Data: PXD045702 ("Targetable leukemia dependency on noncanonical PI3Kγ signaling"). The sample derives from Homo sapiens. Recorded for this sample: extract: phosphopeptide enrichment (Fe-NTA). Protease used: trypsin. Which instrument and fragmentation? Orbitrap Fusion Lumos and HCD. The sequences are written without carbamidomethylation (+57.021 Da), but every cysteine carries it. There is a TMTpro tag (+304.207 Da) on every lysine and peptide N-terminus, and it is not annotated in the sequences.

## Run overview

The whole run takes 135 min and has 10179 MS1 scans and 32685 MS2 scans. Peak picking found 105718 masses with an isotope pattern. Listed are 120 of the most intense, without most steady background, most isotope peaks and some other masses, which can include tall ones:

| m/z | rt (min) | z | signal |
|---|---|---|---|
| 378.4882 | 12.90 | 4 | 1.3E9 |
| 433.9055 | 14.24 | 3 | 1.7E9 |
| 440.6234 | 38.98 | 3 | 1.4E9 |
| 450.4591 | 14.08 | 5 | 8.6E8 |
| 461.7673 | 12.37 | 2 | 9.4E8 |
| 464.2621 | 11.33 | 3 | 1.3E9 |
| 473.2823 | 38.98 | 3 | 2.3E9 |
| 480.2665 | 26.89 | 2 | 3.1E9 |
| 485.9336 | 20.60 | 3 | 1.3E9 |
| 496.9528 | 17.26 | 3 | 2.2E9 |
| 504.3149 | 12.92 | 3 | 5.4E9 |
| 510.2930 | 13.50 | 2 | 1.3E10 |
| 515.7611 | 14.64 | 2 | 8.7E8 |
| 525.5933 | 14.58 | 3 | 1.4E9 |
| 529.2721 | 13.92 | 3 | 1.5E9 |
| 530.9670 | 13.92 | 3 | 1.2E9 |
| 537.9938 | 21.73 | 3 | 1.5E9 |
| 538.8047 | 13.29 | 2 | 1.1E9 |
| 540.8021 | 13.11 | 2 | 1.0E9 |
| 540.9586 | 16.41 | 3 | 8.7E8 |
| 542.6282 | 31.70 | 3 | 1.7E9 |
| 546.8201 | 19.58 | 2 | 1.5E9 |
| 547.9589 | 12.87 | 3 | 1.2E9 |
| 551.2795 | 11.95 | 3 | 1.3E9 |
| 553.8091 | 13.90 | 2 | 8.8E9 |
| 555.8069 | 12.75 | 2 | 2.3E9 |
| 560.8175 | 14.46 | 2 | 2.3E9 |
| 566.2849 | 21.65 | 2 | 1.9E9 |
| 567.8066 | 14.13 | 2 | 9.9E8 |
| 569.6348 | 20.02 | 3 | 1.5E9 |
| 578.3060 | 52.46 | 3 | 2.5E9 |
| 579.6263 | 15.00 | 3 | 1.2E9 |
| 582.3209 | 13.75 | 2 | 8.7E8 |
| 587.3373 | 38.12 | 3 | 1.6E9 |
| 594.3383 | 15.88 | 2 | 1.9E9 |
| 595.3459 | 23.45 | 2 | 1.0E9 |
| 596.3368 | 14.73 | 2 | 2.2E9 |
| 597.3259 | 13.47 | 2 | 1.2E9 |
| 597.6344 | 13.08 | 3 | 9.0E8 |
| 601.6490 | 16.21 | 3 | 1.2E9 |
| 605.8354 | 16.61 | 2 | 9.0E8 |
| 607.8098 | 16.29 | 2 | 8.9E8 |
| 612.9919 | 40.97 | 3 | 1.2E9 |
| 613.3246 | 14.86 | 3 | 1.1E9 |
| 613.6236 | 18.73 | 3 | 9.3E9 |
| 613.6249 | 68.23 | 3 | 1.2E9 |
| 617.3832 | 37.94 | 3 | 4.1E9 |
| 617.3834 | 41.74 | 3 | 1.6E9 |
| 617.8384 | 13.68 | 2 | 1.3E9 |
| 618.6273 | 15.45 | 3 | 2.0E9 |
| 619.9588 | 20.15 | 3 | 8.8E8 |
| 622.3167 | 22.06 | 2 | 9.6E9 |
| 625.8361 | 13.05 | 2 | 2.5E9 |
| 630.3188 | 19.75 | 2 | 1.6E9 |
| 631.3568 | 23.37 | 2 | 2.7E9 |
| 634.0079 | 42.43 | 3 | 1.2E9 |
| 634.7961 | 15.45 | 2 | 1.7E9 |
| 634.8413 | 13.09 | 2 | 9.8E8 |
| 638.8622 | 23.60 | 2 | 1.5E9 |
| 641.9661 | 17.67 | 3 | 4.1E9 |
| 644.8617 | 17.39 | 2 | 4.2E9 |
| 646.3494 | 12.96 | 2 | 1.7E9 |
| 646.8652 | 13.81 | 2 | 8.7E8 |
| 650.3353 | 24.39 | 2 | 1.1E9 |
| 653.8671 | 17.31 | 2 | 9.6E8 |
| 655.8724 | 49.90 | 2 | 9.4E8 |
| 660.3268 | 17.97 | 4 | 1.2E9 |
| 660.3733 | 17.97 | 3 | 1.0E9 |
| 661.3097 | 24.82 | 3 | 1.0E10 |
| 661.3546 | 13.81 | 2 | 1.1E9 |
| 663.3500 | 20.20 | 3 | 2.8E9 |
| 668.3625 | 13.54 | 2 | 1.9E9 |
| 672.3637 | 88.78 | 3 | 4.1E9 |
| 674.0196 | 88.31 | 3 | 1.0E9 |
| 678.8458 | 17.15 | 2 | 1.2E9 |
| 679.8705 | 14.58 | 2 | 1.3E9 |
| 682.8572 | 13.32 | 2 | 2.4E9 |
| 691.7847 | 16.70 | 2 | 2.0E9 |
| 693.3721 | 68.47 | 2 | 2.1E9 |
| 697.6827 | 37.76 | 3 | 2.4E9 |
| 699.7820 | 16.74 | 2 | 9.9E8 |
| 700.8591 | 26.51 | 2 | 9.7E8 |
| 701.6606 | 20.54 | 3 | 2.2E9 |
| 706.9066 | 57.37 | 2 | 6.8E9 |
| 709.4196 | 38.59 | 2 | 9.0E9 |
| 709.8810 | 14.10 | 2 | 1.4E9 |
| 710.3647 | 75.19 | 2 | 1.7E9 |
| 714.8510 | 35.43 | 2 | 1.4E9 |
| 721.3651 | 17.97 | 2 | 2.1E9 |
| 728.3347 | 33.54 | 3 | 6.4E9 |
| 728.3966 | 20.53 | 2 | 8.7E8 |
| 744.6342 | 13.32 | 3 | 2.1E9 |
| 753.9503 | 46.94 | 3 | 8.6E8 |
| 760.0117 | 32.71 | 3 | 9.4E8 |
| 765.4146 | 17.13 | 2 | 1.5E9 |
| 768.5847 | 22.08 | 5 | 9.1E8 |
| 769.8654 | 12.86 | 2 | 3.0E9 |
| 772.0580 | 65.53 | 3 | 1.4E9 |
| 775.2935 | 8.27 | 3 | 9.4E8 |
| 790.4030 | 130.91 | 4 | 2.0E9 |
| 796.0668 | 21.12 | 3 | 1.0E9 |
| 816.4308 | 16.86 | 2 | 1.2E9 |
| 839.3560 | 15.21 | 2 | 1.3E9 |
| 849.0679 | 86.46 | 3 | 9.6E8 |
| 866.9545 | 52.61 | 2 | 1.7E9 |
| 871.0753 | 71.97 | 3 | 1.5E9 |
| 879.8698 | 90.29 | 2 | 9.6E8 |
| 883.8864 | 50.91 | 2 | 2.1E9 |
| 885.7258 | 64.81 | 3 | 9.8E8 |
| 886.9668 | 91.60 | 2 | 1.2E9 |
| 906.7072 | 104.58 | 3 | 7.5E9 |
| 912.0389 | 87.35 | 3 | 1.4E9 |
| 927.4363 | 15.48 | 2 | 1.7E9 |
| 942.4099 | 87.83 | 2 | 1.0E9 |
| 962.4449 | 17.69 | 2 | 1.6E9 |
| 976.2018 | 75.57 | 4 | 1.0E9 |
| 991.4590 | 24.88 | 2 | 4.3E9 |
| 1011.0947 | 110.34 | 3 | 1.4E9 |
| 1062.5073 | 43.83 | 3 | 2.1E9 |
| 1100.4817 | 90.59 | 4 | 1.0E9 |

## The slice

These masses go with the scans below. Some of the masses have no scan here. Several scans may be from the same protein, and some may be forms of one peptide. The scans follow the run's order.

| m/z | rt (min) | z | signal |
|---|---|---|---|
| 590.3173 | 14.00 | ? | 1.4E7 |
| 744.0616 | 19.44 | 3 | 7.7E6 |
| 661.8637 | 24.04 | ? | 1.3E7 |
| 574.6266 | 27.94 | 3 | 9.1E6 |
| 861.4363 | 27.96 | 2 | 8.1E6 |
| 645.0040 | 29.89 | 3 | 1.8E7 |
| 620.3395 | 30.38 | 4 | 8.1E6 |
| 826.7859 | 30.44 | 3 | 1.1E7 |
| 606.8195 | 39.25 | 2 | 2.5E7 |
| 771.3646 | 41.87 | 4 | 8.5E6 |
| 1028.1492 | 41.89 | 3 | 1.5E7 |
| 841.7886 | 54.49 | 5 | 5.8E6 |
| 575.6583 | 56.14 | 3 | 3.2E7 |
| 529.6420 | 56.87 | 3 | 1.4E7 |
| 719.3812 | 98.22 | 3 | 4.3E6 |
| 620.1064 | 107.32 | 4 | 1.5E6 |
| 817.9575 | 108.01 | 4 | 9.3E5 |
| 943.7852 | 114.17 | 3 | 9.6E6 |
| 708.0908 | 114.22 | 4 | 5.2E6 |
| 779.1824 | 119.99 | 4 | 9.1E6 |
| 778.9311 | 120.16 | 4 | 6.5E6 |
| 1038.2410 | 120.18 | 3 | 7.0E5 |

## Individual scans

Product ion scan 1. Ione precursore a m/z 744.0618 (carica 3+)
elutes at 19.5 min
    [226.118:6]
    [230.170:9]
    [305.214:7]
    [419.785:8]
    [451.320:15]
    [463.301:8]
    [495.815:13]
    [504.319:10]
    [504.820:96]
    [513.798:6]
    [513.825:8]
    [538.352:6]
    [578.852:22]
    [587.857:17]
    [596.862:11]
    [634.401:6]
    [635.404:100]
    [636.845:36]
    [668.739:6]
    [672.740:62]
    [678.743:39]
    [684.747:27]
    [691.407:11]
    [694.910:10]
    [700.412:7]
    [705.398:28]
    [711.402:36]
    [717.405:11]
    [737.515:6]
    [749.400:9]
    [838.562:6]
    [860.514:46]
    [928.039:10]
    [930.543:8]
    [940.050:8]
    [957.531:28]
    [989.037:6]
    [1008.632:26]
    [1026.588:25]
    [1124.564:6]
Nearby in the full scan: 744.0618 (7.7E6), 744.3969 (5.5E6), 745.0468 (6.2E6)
Putative peptide: KTST[Phospho]PS[Phospho]PQPSK
Confidence: confident, 98%
Labelled peaks: int(PQ) = 226.118, cleaved tag = 305.214, b2^2 = 419.785, y1 = 451.320, b3^2 = 463.301, b4-H3PO4^2 = 504.820, y7-H3PO4^2 = 513.798, y2 = 538.352, y3 = 635.404, b6-H3PO4^2 = 636.845, precursor-H3PO4^3 = 711.402, b1 = 737.515, b8-H3PO4^2 = 749.400, b2 = 838.562, y5 = 860.514, b4-H3PO4 = 1008.632, y7-H3PO4 = 1026.588, y7 = 1124.564

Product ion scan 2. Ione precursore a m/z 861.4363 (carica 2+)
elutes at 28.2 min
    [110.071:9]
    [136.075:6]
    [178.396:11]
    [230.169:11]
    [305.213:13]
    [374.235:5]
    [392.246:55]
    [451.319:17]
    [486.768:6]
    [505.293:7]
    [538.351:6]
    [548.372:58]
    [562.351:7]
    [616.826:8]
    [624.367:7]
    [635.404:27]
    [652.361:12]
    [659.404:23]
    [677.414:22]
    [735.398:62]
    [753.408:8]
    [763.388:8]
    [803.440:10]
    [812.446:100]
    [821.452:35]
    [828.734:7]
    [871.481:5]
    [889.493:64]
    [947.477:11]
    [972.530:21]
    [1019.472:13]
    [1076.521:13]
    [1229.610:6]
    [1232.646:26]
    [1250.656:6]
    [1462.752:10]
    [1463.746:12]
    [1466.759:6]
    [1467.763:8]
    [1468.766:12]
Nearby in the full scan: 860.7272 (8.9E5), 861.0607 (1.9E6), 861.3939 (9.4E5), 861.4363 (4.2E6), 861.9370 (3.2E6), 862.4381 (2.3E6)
Putative peptide: SPYT[Phospho]PDEPK
Confidence: confident, 99%
Labelled peaks: imm(Y) = 136.075, cleaved tag = 305.213, b1 = 392.246, y1 = 451.319, y6-H3PO4^2 = 486.768, y2 = 548.372, y8-H3PO4^2 = 616.826, a3 = 624.367, b3 = 652.361, y3-H2O = 659.404, y3 = 677.414, b4-H3PO4 = 735.398, precursor-H3PO4^2 = 812.446, y5-H2O = 871.481, y5 = 889.493, b6-H3PO4 = 947.477, y6-H3PO4 = 972.530, b7-H3PO4 = 1076.521, y8-H3PO4 = 1232.646

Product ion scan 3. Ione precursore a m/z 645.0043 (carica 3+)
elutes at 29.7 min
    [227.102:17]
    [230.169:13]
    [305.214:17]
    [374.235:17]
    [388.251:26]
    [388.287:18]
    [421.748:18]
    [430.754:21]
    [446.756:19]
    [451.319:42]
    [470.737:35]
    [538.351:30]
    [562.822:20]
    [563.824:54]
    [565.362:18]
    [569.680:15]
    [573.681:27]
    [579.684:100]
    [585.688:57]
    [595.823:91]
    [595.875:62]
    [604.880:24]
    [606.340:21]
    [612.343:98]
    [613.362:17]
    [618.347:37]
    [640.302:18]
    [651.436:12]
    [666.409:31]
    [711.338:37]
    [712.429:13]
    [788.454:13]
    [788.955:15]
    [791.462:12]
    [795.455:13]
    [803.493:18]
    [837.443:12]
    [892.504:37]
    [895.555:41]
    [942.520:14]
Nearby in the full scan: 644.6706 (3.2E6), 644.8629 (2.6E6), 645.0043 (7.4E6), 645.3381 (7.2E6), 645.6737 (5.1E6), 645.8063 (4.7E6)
Putative peptide: S[Phospho]PAAVTEPETNK isolated at M+1
Confidence: confident, 99%
Labelled peaks: cleaved tag = 305.214, y5^2 = 446.756, y1 = 451.319, y2 = 565.362, b4-H3PO4 = 613.362, b3 = 640.302, y3 = 666.409, b4 = 711.338, b5-H3PO4 = 712.429, y4 = 795.455, y5 = 892.504, b7-H3PO4 = 942.520

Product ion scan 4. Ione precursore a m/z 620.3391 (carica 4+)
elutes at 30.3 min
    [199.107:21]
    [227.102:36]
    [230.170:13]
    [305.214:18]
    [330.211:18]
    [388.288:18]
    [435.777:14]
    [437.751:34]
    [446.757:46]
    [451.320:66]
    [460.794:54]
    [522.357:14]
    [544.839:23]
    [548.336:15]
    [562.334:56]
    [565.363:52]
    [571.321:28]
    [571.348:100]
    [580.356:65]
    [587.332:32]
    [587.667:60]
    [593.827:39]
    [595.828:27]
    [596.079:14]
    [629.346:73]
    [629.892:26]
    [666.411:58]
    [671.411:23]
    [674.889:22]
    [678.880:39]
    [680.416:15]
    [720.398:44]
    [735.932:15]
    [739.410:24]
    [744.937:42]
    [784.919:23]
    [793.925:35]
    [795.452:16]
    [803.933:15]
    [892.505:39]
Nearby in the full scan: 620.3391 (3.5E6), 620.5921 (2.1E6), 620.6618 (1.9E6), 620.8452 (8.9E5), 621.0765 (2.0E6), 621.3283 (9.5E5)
Putative peptide: NKS[Phospho]PAAVTEPETNK
Confidence: confident, 99%
Labelled peaks: int(EP-CO) = 199.107, int(EP) = 227.102, cleaved tag = 305.214, y5-H2O^2 = 437.751, y5^2 = 446.757, y1 = 451.320, b3-H3PO4^2 = 460.794, b5-H3PO4^2 = 544.839, y2-NH3 = 548.336, y2 = 565.363, b6-H3PO4^2 = 580.356, b5^2 = 593.827, b6^2 = 629.346, b7-H3PO4^2 = 629.892, y3 = 666.411, b7^2 = 678.880, b8-H3PO4^2 = 680.416, b8-H2O^2 = 720.398, b9-H3PO4^2 = 744.937, b9-H2O^2 = 784.919, b9^2 = 793.925, y4 = 795.452, y5 = 892.505

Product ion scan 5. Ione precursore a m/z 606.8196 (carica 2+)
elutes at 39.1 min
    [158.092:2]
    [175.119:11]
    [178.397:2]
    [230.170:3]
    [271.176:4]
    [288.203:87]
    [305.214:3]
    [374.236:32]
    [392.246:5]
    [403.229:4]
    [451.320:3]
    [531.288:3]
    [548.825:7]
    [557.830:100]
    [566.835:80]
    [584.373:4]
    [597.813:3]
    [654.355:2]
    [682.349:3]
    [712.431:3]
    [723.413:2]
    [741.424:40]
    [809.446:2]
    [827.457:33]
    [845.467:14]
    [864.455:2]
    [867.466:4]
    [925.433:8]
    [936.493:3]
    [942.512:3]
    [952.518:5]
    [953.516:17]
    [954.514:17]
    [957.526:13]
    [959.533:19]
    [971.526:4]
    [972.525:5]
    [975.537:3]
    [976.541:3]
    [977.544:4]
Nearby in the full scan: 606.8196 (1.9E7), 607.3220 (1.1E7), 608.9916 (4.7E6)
Putative peptide: S[Phospho]PLQDLR
Confidence: confident, 99%
Labelled peaks: y1-NH3 = 158.092, y1 = 175.119, y2-NH3 = 271.176, y2 = 288.203, cleaved tag = 305.214, y3 = 403.229, y4 = 531.288, precursor-H3PO4^2 = 557.830, b3-H3PO4 = 584.373, precursor-H2O^2 = 597.813, a3 = 654.355, b3 = 682.349, b4-H3PO4 = 712.431, y6-H2O = 723.413, y6 = 741.424, b5-H3PO4 = 827.457, b5 = 925.433

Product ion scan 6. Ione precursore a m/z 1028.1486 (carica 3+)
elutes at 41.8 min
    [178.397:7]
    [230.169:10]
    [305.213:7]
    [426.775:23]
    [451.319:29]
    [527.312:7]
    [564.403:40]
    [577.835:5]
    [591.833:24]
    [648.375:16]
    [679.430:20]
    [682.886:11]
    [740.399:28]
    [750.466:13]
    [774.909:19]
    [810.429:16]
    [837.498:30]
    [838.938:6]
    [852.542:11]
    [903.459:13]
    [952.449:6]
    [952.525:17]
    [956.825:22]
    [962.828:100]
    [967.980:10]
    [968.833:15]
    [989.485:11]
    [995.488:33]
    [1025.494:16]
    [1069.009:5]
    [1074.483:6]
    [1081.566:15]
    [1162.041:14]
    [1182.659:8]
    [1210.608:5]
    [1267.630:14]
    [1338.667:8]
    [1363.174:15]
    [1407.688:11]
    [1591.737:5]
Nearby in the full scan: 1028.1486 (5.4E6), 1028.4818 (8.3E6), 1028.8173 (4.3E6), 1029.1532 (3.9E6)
Putative peptide: KDSNELS[Phospho]DS[Phospho]AGEEDSADLK
Confidence: confident, 99%
Labelled peaks: cleaved tag = 305.213, b2^2 = 426.775, y1 = 451.319, b4^2 = 527.312, y2 = 564.403, b5^2 = 591.833, b6^2 = 648.375, y3 = 679.430, b7-H3PO4^2 = 682.886, b8-H3PO4^2 = 740.399, y4 = 750.466, y5 = 837.498, b2 = 852.542, b12-H3PO4^2 = 952.449, y6 = 952.525, precursor-H3PO4^3 = 995.488, b14-H3PO4^2 = 1074.483, y7 = 1081.566, b5 = 1182.659, y8 = 1210.608, y9 = 1267.630, y10 = 1338.667, y11-H3PO4 = 1407.688

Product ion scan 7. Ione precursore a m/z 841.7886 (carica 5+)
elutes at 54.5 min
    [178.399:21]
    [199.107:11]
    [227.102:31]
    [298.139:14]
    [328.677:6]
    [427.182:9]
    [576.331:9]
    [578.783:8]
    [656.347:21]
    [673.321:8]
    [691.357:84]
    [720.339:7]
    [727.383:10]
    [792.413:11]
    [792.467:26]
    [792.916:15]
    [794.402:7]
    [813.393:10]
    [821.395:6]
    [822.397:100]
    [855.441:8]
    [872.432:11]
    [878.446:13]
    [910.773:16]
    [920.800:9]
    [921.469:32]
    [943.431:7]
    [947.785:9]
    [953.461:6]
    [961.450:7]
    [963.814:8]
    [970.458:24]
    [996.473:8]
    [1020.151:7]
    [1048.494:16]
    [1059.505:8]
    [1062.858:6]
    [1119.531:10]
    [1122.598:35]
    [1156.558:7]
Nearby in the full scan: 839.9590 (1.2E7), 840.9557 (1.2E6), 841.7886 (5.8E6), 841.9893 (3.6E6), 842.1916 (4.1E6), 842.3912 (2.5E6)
Putative peptide: AAEDMPEAEQDLERPPT[Phospho]PAGGRPDS[Phospho]PGLQAPAGQQR isolated at M+1
Confidence: probable, 90%
Labelled peaks: int(PE-CO) = 199.107, int(PE) = 227.102, int(PEA) = 298.139, y6^2 = 328.677, int(PEAE) = 427.182, b3 = 576.331, y6 = 656.347, b4 = 691.357, y7 = 727.383, a5 = 794.402, b5 = 822.397, y8 = 855.441, y19-H3PO4^2 = 921.469, y26^3 = 943.431, y19-H2O^2 = 961.450, y19^2 = 970.458, b7 = 1048.494, b8 = 1119.531, y11 = 1122.598

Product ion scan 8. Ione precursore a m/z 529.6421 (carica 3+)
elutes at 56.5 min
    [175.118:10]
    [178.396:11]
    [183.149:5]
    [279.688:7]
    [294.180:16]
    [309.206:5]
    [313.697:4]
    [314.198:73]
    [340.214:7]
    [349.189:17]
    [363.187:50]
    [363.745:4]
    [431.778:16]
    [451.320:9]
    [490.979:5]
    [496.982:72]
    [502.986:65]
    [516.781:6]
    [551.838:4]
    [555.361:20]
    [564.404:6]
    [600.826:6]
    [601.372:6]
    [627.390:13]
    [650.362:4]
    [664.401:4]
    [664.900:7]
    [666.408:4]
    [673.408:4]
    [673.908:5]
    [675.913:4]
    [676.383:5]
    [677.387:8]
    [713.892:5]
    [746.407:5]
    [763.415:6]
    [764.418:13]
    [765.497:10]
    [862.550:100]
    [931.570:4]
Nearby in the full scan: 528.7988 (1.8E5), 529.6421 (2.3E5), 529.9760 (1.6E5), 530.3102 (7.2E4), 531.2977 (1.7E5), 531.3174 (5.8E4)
Putative peptide: PRS[Phospho]PPLPAVIR
Confidence: confident, 99%
Labelled peaks: y1 = 175.118, b2^2 = 279.688, b3-H3PO4^2 = 314.198, b3^2 = 363.187, y8^2 = 431.778, precursor-H3PO4^3 = 496.982, b6^2 = 516.781, b8-H3PO4^2 = 551.838, y5 = 555.361, b8^2 = 600.826, b9-H3PO4^2 = 601.372, b3-H3PO4 = 627.390, b9^2 = 650.362, y7 = 765.497, y8 = 862.550, y9-H3PO4 = 931.570

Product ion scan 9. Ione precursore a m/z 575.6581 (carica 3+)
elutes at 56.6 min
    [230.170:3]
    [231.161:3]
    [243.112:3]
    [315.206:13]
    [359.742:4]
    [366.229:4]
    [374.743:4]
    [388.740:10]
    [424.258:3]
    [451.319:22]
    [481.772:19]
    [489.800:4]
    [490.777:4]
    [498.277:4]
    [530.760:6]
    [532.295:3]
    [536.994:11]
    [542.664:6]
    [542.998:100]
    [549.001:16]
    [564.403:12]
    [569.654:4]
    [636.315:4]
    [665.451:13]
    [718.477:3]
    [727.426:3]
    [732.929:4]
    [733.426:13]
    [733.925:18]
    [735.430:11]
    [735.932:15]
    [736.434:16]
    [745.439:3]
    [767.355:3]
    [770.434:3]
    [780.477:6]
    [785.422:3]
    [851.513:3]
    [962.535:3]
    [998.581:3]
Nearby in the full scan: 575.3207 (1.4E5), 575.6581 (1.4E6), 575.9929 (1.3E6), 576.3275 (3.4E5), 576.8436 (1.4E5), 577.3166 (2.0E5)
Putative peptide: RVS[Phospho]FADTIK
Confidence: confident, 99%
Labelled peaks: b1^2 = 231.161, b3-H3PO4^2 = 315.206, b4-H3PO4^2 = 388.740, b5-H3PO4^2 = 424.258, y1 = 451.319, b6-H3PO4^2 = 481.772, b6^2 = 530.760, b7-H3PO4^2 = 532.295, precursor-H3PO4^3 = 542.998, y2 = 564.403, precursor-H2O^3 = 569.654, y3 = 665.451, y4 = 780.477, y5 = 851.513, b6-H3PO4 = 962.535, y6 = 998.581

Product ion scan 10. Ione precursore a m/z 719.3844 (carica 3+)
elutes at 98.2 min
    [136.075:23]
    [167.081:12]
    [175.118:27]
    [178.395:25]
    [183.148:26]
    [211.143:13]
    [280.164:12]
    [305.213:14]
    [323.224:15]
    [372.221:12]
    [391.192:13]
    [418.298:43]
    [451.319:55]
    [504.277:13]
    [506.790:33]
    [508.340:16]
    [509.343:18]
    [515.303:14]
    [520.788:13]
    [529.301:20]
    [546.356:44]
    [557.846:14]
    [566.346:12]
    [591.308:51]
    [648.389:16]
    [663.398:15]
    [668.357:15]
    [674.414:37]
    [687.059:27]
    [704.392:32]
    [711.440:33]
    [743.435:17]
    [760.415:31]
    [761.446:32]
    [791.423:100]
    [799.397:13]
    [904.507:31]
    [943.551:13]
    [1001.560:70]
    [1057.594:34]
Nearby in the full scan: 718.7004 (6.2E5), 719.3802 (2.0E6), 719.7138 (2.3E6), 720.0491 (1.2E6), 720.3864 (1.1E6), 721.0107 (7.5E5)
Putative peptide: IQQSLS[Phospho]NPLSISLTDR
Confidence: possible, 55%
Could also be: IQQS[Phospho]LSNPLSISLTDR, possible, 45%
Labelled peaks under the best match: y1 = 175.118, int(PL-CO) = 183.148, int(PL) = 211.143, cleaved tag = 305.213, y3 = 391.192, b1 = 418.298, y4 = 504.277, b2 = 546.356, y5 = 591.308, b3 = 674.414, y6 = 704.392, b4-H2O = 743.435, b4 = 761.446, y7 = 791.423, y8 = 904.507, b6-H3PO4 = 943.551, y9 = 1001.560, b7-H3PO4 = 1057.594

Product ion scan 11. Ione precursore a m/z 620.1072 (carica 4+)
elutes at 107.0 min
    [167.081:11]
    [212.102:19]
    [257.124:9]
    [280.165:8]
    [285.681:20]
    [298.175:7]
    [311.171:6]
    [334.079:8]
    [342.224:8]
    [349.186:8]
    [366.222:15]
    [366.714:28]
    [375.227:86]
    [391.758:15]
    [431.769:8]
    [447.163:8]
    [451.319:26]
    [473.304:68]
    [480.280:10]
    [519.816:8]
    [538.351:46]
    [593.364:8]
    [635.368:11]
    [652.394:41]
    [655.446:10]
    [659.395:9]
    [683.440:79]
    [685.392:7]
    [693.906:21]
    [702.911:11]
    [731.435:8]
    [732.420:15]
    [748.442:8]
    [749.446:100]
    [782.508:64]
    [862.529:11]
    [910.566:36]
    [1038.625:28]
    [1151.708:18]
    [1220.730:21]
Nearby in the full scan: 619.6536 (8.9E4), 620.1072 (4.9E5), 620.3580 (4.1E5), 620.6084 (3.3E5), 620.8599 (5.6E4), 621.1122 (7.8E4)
Putative peptide: PAPLVQQLS[Phospho]PSLLPNSK
Confidence: probable, 95%
Labelled peaks: int(PN) = 212.102, int(QQ) = 257.124, int(PSL-H2O) = 280.165, int(PSL) = 298.175, y4-H2O^2 = 366.222, y4-NH3^2 = 366.714, y4^2 = 375.227, y5^2 = 431.769, y1 = 451.319, b2 = 473.304, y2 = 538.351, y3-NH3 = 635.368, y3 = 652.394, a4 = 655.446, b4 = 683.440, y4-H2O = 731.435, y4-NH3 = 732.420, y4 = 749.446, b5 = 782.508, y5 = 862.529, b6 = 910.566, b7 = 1038.625, b8 = 1151.708, b9-H3PO4 = 1220.730

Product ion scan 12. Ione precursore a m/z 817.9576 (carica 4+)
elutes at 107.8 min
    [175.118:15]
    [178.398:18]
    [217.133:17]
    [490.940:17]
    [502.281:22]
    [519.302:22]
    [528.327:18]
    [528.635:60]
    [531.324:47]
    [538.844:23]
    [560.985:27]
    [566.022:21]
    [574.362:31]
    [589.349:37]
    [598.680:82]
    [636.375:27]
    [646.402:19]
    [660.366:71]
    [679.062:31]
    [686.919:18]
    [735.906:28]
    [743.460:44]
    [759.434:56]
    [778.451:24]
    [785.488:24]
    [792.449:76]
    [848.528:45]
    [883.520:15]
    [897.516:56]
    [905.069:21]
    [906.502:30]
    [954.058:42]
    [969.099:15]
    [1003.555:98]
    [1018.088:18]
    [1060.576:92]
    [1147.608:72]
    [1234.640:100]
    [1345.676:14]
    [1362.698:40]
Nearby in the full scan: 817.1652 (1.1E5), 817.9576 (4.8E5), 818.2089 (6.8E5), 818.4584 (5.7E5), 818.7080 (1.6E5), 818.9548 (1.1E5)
Putative peptide: RKNS[Phospho]APQLPLLQSSGPFVEGSIVR
Confidence: confident, 99%
Labelled peaks: y1 = 175.118, b7^3 = 490.940, y9^2 = 502.281, b8^3 = 528.635, y5 = 531.324, b4-H3PO4^2 = 538.844, b9^3 = 560.985, b5-H3PO4^2 = 574.362, b10^3 = 598.680, b11^3 = 636.375, y6 = 660.366, b12^3 = 679.062, b7-H3PO4^2 = 686.919, b7^2 = 735.906, b8-H3PO4^2 = 743.460, y7 = 759.434, b8^2 = 792.449, b10-H3PO4^2 = 848.528, b10^2 = 897.516, b11-H3PO4^2 = 905.069, y8 = 906.502, b11^2 = 954.058, b12-H3PO4^2 = 969.099, y9 = 1003.555, b12^2 = 1018.088, y10 = 1060.576, y11 = 1147.608, y12 = 1234.640, y13-NH3 = 1345.676, y13 = 1362.698

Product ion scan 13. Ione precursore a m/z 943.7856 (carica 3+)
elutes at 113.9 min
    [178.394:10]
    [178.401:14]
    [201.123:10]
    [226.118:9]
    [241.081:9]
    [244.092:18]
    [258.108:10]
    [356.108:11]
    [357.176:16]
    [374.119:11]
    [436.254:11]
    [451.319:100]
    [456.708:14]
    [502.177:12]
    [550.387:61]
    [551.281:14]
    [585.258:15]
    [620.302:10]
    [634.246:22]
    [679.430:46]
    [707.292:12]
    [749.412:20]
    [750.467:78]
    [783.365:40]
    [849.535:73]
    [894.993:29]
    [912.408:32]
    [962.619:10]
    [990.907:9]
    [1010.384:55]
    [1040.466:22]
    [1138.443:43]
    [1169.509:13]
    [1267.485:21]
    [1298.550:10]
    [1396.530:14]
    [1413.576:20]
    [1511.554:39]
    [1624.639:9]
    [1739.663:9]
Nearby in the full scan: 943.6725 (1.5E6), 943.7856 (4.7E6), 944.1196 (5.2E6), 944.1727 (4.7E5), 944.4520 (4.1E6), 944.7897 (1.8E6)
Putative peptide: MDS[Phospho]YEQEEDIDQIVAEVK
Confidence: confident, 99%
Labelled peaks: int(DQ) = 244.092, int(EQ) = 258.108, int(EED-H2O) = 356.108, int(IDQ) = 357.176, int(EED) = 374.119, b1 = 436.254, y1 = 451.319, int(QEED) = 502.177, y2 = 550.387, b2 = 551.281, b3-H3PO4 = 620.302, y3 = 679.430, y4 = 750.467, b4-H3PO4 = 783.365, y5 = 849.535, b5-H3PO4 = 912.408, y6 = 962.619, b5 = 1010.384, b6-H3PO4 = 1040.466, b6 = 1138.443, b7-H3PO4 = 1169.509, b7 = 1267.485, b8-H3PO4 = 1298.550, b8 = 1396.530, b9-H3PO4 = 1413.576, b9 = 1511.554, b10 = 1624.639, b11 = 1739.663

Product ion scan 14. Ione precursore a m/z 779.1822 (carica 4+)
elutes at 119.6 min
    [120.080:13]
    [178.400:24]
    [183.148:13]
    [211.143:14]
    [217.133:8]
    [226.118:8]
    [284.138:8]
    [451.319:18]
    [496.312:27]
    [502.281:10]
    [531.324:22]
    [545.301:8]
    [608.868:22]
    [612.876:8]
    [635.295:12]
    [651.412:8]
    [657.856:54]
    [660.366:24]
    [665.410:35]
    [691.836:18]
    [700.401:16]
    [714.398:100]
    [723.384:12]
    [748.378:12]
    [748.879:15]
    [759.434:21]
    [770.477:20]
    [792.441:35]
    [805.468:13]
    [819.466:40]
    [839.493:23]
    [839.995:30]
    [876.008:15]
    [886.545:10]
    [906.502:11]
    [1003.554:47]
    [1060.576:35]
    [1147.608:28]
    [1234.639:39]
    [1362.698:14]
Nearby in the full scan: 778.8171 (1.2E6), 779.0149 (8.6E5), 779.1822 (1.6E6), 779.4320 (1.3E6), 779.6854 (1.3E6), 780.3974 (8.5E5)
Putative peptide: KNS[Phospho]APQLPLLQSSGPFVEGSIVR isolated at M+1
Confidence: confident, 99%
Labelled peaks: imm(F) = 120.080, int(LP-CO) = 183.148, int(LP) = 211.143, int(PQ) = 226.118, b4-H3PO4^2 = 496.312, y9^2 = 502.281, y5 = 531.324, b4^2 = 545.301, b6-H3PO4^2 = 608.868, b6^2 = 657.856, y6 = 660.366, b7-H3PO4^2 = 665.410, b7^2 = 714.398, y7 = 759.434, b9-H3PO4^2 = 770.477, b9^2 = 819.466, b10^2 = 876.008, y8 = 906.502, y9 = 1003.554, y10 = 1060.576, y11 = 1147.608, y12 = 1234.639, y13 = 1362.698

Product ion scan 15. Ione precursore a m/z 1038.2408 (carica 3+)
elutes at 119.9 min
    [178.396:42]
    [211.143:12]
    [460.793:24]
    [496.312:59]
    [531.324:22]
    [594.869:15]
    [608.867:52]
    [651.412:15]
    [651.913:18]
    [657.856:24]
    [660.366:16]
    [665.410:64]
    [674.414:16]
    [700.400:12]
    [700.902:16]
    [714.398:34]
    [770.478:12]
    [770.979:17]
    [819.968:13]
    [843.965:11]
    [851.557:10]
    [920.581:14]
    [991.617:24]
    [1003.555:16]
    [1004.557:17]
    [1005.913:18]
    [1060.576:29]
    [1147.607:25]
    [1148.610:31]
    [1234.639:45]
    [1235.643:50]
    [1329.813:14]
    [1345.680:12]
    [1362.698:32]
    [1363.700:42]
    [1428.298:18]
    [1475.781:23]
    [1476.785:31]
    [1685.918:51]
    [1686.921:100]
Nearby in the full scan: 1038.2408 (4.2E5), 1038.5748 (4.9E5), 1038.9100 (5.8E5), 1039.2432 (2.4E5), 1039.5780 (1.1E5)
Compared with scan 12, this peptide measures about 156.10 Da lighter. The peaks in common include that scan's y5, y6, y9, y10, y11, y12 and y13. Moved by the same mass, divided by the ion's charge: scan 12's b7^2 to 657.856 (b6^2 here), b8^2 to 714.398 (b7^2 here).
Putative peptide: KNS[Phospho]APQLPLLQSSGPFVEGSIVR
Confidence: confident, 99%
Labelled peaks: int(LP) = 211.143, b3-H3PO4^2 = 460.793, b4-H3PO4^2 = 496.312, y5 = 531.324, b6-H3PO4^2 = 608.867, b6^2 = 657.856, y6 = 660.366, b7-H3PO4^2 = 665.410, b7^2 = 714.398, b9-H3PO4^2 = 770.478, b9-H3PO4^2+i = 770.979, b2 = 851.557, b3-H3PO4 = 920.581, b4-H3PO4 = 991.617, y9 = 1003.555, y9+i = 1004.557, y10 = 1060.576, y11 = 1147.607, y11+i = 1148.610, y12 = 1234.639, y12+i = 1235.643, b7-H3PO4 = 1329.813, y13-NH3 = 1345.680, y13 = 1362.698, y13+i = 1363.700, y14 = 1475.781, y14+i = 1476.785, y16 = 1685.918, y16+i = 1686.921

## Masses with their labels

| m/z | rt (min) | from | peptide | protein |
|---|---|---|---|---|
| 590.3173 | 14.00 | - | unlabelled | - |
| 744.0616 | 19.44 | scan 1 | KTST[Phospho]PS[Phospho]PQPSK | SMC5 |
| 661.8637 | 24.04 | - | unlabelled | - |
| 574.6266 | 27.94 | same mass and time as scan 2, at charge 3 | SPYT[Phospho]PDEPK | APBA1 |
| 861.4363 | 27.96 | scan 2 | SPYT[Phospho]PDEPK | APBA1 |
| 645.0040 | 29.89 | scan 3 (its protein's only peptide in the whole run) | S[Phospho]PAAVTEPETNK isolated at M+1 | KATNA1 (rests on one peptide) |
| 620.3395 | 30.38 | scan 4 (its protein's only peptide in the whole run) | NKS[Phospho]PAAVTEPETNK | KATNA1 (rests on one peptide) |
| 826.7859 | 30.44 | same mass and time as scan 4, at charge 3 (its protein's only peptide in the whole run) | NKS[Phospho]PAAVTEPETNK | KATNA1 (rests on one peptide) |
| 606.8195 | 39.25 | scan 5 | S[Phospho]PLQDLR | KNL1 |
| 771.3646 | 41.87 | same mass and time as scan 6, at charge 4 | KDSNELS[Phospho]DS[Phospho]AGEEDSADLK | MORC2 |
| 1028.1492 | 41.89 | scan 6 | KDSNELS[Phospho]DS[Phospho]AGEEDSADLK | MORC2 |
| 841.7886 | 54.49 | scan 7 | AAEDMPEAEQDLERPPT[Phospho]PAGGRPDS[Phospho]PGLQAPAGQQR isolated at M+1 | APBA1 |
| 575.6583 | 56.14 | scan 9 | RVS[Phospho]FADTIK | KNL1 |
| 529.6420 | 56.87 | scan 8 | PRS[Phospho]PPLPAVIR | MORC2 |
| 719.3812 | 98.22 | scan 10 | IQQSLS[Phospho]NPLSISLTDR (site uncertain) | KNL1 |
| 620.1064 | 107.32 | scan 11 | PAPLVQQLS[Phospho]PSLLPNSK | MORC2 |
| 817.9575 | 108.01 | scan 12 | RKNS[Phospho]APQLPLLQSSGPFVEGSIVR | SMC5 |
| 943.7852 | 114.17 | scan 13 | MDS[Phospho]YEQEEDIDQIVAEVK | APBA1 |
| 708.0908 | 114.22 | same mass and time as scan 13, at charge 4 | MDS[Phospho]YEQEEDIDQIVAEVK | APBA1 |
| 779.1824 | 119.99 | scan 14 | KNS[Phospho]APQLPLLQSSGPFVEGSIVR isolated at M+1 | SMC5 |
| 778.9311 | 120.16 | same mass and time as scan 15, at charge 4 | KNS[Phospho]APQLPLLQSSGPFVEGSIVR | SMC5 |
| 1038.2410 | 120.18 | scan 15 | KNS[Phospho]APQLPLLQSSGPFVEGSIVR | SMC5 |

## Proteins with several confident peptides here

- Scans 1, 12, 14 and 15: 3 peptides of Structural maintenance of chromosomes protein 5 (SMC5, Q8IY18). These scans cover residues 7-17 and 32-55 of its 1101 residues.
- Scans 2, 7 and 13: 3 peptides of Amyloid-beta A4 precursor protein-binding family A member 1 (APBA1, Q02410). These scans cover residues 261-278, 289-324 and 367-375 of its 837 residues.
- Scans 3 and 4: 2 peptides of Katanin p60 ATPase-containing subunit A1 (KATNA1, O75449). These scans cover residues 168-181 of its 491 residues.
- Scans 5, 9 and 10: 3 peptides of Outer kinetochore KNL1 complex subunit KNL1 (KNL1, Q8NG31). These scans cover residues 32-38, 58-66 and 573-588 of its 2342 residues.
- Scans 6, 8 and 11: 3 peptides of ATPase MORC2 (MORC2, Q9Y6X9). These scans cover residues 613-623, 688-704 and 771-789 of its 1032 residues.